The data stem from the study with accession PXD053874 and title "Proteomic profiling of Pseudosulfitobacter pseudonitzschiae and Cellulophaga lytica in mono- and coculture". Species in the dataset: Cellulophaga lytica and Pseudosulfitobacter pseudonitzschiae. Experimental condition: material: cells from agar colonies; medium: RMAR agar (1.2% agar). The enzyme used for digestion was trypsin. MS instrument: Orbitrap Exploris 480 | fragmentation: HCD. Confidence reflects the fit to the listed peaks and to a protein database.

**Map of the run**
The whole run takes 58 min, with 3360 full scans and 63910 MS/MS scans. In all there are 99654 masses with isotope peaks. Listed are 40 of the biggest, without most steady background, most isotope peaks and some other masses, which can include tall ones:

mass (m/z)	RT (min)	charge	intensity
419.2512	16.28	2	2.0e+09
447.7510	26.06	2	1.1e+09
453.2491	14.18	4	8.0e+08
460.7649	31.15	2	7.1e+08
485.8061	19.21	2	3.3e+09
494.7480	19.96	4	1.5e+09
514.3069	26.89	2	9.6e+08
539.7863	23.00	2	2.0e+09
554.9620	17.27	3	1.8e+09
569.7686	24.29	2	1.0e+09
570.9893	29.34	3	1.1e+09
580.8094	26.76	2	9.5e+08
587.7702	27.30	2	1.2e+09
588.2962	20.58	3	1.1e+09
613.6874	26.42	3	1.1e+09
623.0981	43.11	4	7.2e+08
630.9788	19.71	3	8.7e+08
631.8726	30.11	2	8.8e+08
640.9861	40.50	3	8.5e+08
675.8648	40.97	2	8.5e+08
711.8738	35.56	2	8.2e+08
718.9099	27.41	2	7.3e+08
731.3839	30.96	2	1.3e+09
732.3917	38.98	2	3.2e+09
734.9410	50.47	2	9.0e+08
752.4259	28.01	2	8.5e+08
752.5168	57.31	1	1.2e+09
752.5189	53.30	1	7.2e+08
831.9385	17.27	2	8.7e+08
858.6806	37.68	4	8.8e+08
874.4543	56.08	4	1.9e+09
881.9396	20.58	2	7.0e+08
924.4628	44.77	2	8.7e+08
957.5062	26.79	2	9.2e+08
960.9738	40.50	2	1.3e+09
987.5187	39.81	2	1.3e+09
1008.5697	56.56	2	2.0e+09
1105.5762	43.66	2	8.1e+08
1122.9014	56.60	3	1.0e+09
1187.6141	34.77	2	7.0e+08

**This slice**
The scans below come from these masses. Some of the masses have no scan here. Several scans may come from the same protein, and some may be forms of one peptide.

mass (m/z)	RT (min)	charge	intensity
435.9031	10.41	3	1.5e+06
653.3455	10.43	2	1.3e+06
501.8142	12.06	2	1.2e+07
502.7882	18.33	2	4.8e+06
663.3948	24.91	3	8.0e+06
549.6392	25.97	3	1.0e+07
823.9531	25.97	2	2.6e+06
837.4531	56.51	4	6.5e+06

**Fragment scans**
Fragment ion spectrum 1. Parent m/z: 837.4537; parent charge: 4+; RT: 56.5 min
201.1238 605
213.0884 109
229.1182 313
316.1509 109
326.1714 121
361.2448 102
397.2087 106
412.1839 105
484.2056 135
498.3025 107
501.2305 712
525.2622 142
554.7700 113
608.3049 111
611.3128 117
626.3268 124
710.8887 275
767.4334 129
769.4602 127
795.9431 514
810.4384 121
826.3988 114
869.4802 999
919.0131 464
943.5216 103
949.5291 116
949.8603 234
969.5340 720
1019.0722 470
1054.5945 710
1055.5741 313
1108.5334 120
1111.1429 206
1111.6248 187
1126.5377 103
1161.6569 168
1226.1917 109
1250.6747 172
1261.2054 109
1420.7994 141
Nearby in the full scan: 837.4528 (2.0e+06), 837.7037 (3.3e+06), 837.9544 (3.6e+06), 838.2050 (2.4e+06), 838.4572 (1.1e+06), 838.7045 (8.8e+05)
Fragment matches: [(361.2448, "y3+ +TLK"), (498.3025, "y4+ +H"), (769.4602, "y7+ +TGL"), (1250.6747, "y11+"), (710.8887, "y13++ +GL"), (767.4334, "y14++ +L"), (795.9431, "y15++ +G"), (869.4802, "y16++ +F"), (919.0131, "y17++ +V"), (969.5340, "y18++ +T"), (1019.0722, "y19++ +V"), (1054.5945, "y20++ +A"), (1111.1429, "y21++ +I"), (1161.6569, "y22++ +T"), (1261.2054, "y24++ +AQ"), (949.5291, "y27+++ +PDI"), (229.1182, "b2+ +DL"), (316.1509, "b3+ +S"), (501.2305, "b5+ +NA"), (826.3988, "b8+ +PDI"), (1126.5377, "b11+ +AQT"), (412.1839, "b4-H2O+"), (484.2056, "b5-NH3+"), (1108.5334, "b11-H2O+"), (201.1238, "a2+"), (213.0884, "internal-PD"), (326.1714, "internal-PDI"), (397.2087, "internal-APDI"), (949.8603, "y27+++ iso1")]
Proposed sequence: DLSNAPDIAQTIAVTVFGLGLGC[+71.0371]HLTGLHTLK
Match probability: 90%

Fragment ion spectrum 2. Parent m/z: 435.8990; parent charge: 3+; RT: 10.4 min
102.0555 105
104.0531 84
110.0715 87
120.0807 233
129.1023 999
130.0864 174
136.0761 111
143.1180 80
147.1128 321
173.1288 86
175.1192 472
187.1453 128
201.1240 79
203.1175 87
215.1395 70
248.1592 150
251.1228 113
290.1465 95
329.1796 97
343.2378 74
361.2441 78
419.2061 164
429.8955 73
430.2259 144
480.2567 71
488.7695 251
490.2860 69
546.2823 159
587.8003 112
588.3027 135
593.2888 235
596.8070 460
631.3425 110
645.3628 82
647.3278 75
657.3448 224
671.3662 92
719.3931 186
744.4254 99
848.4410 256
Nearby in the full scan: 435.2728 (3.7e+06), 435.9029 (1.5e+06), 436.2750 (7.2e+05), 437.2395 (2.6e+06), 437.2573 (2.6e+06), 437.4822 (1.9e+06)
Fragment matches: [(147.1128, "y1+ +K"), (248.1592, "y2+ +T"), (361.2441, "y3+ +I"), (490.2860, "y4+ +E"), (719.3931, "y6+ +TQ"), (848.4410, "y7+ +E"), (488.7695, "y8++ +K"), (546.2823, "y9++ +D"), (596.8070, "y10++ +T"), (215.1395, "b2+ +IT"), (129.1023, "y1-H2O+"), (130.0864, "y1-NH3+"), (343.2378, "y3-H2O+"), (480.2567, "y8-NH3++"), (587.8003, "y10-H2O++"), (187.1453, "a2+"), (429.8955, "prec-H2O+++"), (430.2259, "prec-NH3+++"), (102.0555, "imm. E"), (588.3027, "y10-H2O++ iso1")]
Proposed sequence: ITDKETQEITK
Match probability: 90%

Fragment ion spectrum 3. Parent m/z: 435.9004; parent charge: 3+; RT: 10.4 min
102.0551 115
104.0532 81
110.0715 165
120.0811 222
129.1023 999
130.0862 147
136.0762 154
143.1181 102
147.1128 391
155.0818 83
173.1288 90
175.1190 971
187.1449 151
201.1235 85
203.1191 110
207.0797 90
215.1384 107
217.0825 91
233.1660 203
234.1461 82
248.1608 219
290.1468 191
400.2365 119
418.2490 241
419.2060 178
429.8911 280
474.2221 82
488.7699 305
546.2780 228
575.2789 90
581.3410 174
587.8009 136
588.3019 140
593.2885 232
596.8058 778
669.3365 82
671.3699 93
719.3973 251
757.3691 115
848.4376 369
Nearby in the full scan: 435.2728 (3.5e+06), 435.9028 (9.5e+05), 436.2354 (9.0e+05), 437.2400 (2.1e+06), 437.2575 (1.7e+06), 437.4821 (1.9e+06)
The same precursor as scan 2 and at about the same time. Recurring here: scan 2's b2+, y1+, y2+, y6+, y7+, y8++, y9++ and y10++.
Fragment matches: [(147.1128, "y1+ +K"), (248.1608, "y2+ +T"), (719.3973, "y6+"), (848.4376, "y7+ +E"), (488.7699, "y8++ +K"), (546.2780, "y9++ +D"), (596.8058, "y10++ +T"), (215.1384, "b2+ +IT"), (129.1023, "y1-H2O+"), (130.0862, "y1-NH3+"), (587.8009, "y10-H2O++"), (187.1449, "a2+"), (217.0825, "internal-TD"), (474.2221, "internal-TDKE"), (102.0551, "imm. E"), (588.3019, "y10-H2O++ iso1")]
Proposed sequence: ITDKETQEITK
Match probability: 90%

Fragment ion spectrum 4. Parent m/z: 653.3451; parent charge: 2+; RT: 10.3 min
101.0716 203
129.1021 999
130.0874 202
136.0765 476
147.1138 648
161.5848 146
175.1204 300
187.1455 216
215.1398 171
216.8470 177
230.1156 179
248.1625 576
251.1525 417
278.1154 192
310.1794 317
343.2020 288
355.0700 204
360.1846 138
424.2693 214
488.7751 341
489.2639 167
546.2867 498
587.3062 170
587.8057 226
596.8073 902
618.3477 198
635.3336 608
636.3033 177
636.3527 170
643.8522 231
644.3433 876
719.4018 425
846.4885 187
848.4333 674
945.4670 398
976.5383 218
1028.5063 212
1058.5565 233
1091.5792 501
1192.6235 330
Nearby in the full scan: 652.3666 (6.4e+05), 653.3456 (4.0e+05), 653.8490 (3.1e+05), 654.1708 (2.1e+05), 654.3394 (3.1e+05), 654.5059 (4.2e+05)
The same neutral mass as scan 2, at another charge and at about the same time. Shared peaks include that scan's b2+, y1+, y2+, y6+, y7+, y8++, y9++ and y10++.
Fragment matches: [(147.1138, "y1+ +K"), (248.1625, "y2+ +T"), (618.3477, "y5+ +QEI"), (719.4018, "y6+ +T"), (848.4333, "y7+ +E"), (976.5383, "y8+ +K"), (488.7751, "y8++"), (1091.5792, "y9+ +D"), (546.2867, "y9++"), (1192.6235, "y10+ +T"), (596.8073, "y10++"), (215.1398, "b2+ +IT"), (587.3062, "b5+ +DKE"), (945.4670, "b8+ +TQE"), (1058.5565, "b9+ +I"), (129.1021, "y1-H2O+"), (130.0874, "y1-NH3+"), (587.8057, "y10-H2O++"), (187.1455, "a2+"), (644.3433, "prec-H2O++"), (230.1156, "internal-TQ"), (101.0716, "imm. Q")]
Proposed sequence: ITDKETQEITK
Match probability: 90%

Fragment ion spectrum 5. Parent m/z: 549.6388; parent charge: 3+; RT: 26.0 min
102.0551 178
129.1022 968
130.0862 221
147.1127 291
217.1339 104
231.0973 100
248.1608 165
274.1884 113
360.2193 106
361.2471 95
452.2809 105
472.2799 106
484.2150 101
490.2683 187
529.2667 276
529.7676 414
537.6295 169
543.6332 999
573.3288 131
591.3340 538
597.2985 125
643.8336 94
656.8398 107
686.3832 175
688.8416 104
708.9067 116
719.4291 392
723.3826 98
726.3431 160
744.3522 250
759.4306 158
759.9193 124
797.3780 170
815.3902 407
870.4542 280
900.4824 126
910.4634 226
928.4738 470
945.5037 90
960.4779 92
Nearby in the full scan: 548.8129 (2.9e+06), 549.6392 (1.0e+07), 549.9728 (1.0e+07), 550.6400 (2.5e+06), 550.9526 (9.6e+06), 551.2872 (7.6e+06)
Fragment matches: [(147.1127, "y1+ +K"), (248.1608, "y2+ +T"), (361.2471, "y3+ +L"), (591.3340, "y5+ +TE"), (719.4291, "y6+ +K"), (360.2193, "y6++"), (452.2809, "y8++ +AL"), (708.9067, "y12++"), (759.4306, "y13++ +T"), (231.0973, "b2+ +ET"), (744.3522, "b6+"), (815.3902, "b7+ +A"), (928.4738, "b8+ +L"), (643.8336, "b11++ +KTE"), (129.1022, "y1-H2O+"), (130.0862, "y1-NH3+"), (472.2799, "y4-H2O+"), (573.3288, "y5-H2O+"), (484.2150, "b4-H2O+"), (597.2985, "b5-H2O+"), (726.3431, "b6-H2O+"), (797.3780, "b7-H2O+"), (910.4634, "b8-H2O+"), (102.0551, "a1+"), (900.4824, "a8+"), (543.6332, "prec-H2O+++")]
Proposed sequence: ETDRLEALKTELTK
Match probability: 99%

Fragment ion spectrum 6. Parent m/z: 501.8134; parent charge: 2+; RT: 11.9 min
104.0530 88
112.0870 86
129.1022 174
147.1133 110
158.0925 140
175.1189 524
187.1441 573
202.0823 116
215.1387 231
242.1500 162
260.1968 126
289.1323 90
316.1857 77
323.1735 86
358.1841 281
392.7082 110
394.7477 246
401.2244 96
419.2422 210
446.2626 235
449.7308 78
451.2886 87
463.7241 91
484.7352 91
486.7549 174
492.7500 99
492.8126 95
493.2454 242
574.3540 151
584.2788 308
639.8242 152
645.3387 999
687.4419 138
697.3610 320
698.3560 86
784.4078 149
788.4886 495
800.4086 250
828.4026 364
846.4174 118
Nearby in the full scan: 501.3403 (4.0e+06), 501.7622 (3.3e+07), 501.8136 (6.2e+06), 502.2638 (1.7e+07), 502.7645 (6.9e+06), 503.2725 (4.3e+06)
Fragment matches: [(147.1133, "y1+ +K"), (446.2626, "y4+ +PTT"), (574.3540, "y5+ +K"), (687.4419, "y6+ +I"), (788.4886, "y7+ +T"), (394.7477, "y7++"), (451.2886, "y8++ +L"), (215.1387, "b2+ +TL"), (316.1857, "b3+ +T"), (129.1022, "y1-H2O+"), (187.1441, "a2+"), (492.8126, "prec-H2O++")]
Proposed sequence: TLTIKPTTK
Match probability: 95%
Another precursor seems to contribute: SNRPELMR, 2+, precursor 501.76. Ions: y1+ 175.1189, b2+ 202.0823, b3+ 358.1841, y3+ 419.2422, b5+ 584.2788, y5+ 645.3387, b6+ 697.3610, b7+ 828.4026

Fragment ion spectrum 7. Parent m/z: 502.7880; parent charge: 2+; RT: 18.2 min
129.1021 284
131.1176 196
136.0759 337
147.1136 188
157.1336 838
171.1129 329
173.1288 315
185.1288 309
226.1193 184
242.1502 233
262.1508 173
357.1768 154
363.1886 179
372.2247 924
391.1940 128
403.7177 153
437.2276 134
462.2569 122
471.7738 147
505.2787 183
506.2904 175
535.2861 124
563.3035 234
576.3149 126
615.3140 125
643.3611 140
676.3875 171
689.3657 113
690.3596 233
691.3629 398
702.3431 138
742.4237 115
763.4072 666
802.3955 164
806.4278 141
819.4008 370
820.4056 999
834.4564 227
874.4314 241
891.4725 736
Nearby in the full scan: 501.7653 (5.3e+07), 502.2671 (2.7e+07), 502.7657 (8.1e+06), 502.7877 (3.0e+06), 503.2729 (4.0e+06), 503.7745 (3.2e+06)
Fragment matches: [(147.1136, "y1+ +K"), (363.1886, "y3+ +TD"), (462.2569, "y4+ +V"), (563.3035, "y5+ +T"), (676.3875, "y6+ +I"), (834.4564, "y8+ +AS"), (891.4725, "y9+ +G"), (171.1129, "b2+ +LG"), (242.1502, "b3+ +A"), (129.1021, "y1-H2O+")]
Proposed sequence: LGASITVTDK
Match probability: 99%

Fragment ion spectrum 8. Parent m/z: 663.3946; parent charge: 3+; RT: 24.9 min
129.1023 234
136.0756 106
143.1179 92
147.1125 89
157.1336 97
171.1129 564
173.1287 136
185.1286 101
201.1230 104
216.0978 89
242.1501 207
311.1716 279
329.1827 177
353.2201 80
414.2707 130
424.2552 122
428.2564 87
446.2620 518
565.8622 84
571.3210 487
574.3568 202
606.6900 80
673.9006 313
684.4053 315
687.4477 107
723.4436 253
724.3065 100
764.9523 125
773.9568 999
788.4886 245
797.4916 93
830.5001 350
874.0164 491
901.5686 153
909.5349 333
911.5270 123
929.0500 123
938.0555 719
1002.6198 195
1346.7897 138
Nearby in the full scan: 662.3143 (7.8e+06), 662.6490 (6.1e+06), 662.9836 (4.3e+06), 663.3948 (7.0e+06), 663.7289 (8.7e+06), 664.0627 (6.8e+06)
Against scan 7, this peptide measures about 983.60 Da heavier. Shared peaks include that scan's b2+, b3+ and y1+. Shifted by that mass: that scan's y3+ to 1346.7897 (y12+ here).
Fragment matches: [(147.1125, "y1+ +K"), (446.2620, "y4+ +PTT"), (574.3568, "y5+ +K"), (687.4477, "y6+ +I"), (788.4886, "y7+ +T"), (901.5686, "y8+ +L"), (1002.6198, "y9+ +T"), (565.8622, "y10++ +K"), (1346.7897, "y12+ +TD"), (673.9006, "y12++"), (773.9568, "y14++ +TV"), (830.5001, "y15++ +I"), (874.0164, "y16++ +S"), (909.5349, "y17++ +A"), (606.6900, "y17+++"), (171.1129, "b2+ +LG"), (242.1501, "b3+ +A"), (329.1827, "b4+ +S"), (129.1023, "y1-H2O+"), (764.9523, "y14-H2O++"), (311.1716, "b4-H2O+"), (424.2552, "b5-H2O+"), (143.1179, "a2+"), (173.1287, "internal-SI-CO"), (201.1230, "internal-SI"), (216.0978, "internal-GAS")]
Proposed sequence: LGASITVTDKTLTIKPTTK
Match probability: 99%
Another precursor seems to contribute: GDGGQNLIGPEIR, 2+, precursor 663.35. Ions: y5+ 571.3210, y6+ 684.4053, y7+ 797.4916, y8+ 911.5270

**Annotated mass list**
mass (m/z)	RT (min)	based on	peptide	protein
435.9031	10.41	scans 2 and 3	ITDKETQEITK	aroA
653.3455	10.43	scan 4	ITDKETQEITK	aroA
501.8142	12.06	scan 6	TLTIKPTTK	aroA
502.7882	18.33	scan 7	LGASITVTDK	aroA
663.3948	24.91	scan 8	LGASITVTDKTLTIKPTTK	aroA
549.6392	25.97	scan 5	ETDRLEALKTELTK	aroA
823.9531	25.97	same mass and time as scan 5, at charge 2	ETDRLEALKTELTK	aroA
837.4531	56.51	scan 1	DLSNAPDIAQTIAVTVFGLGLGC[+71.0371]HLTGLHTLK	aroA

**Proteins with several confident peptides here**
- Scans 1, 2, 3, 4, 5, 6, 7 and 8: 6 peptides of 3-phosphoshikimate 1-carboxyvinyltransferase (aroA, F0RDQ4). These scans cover residues 275-317 and 320-352 of its 409 residues.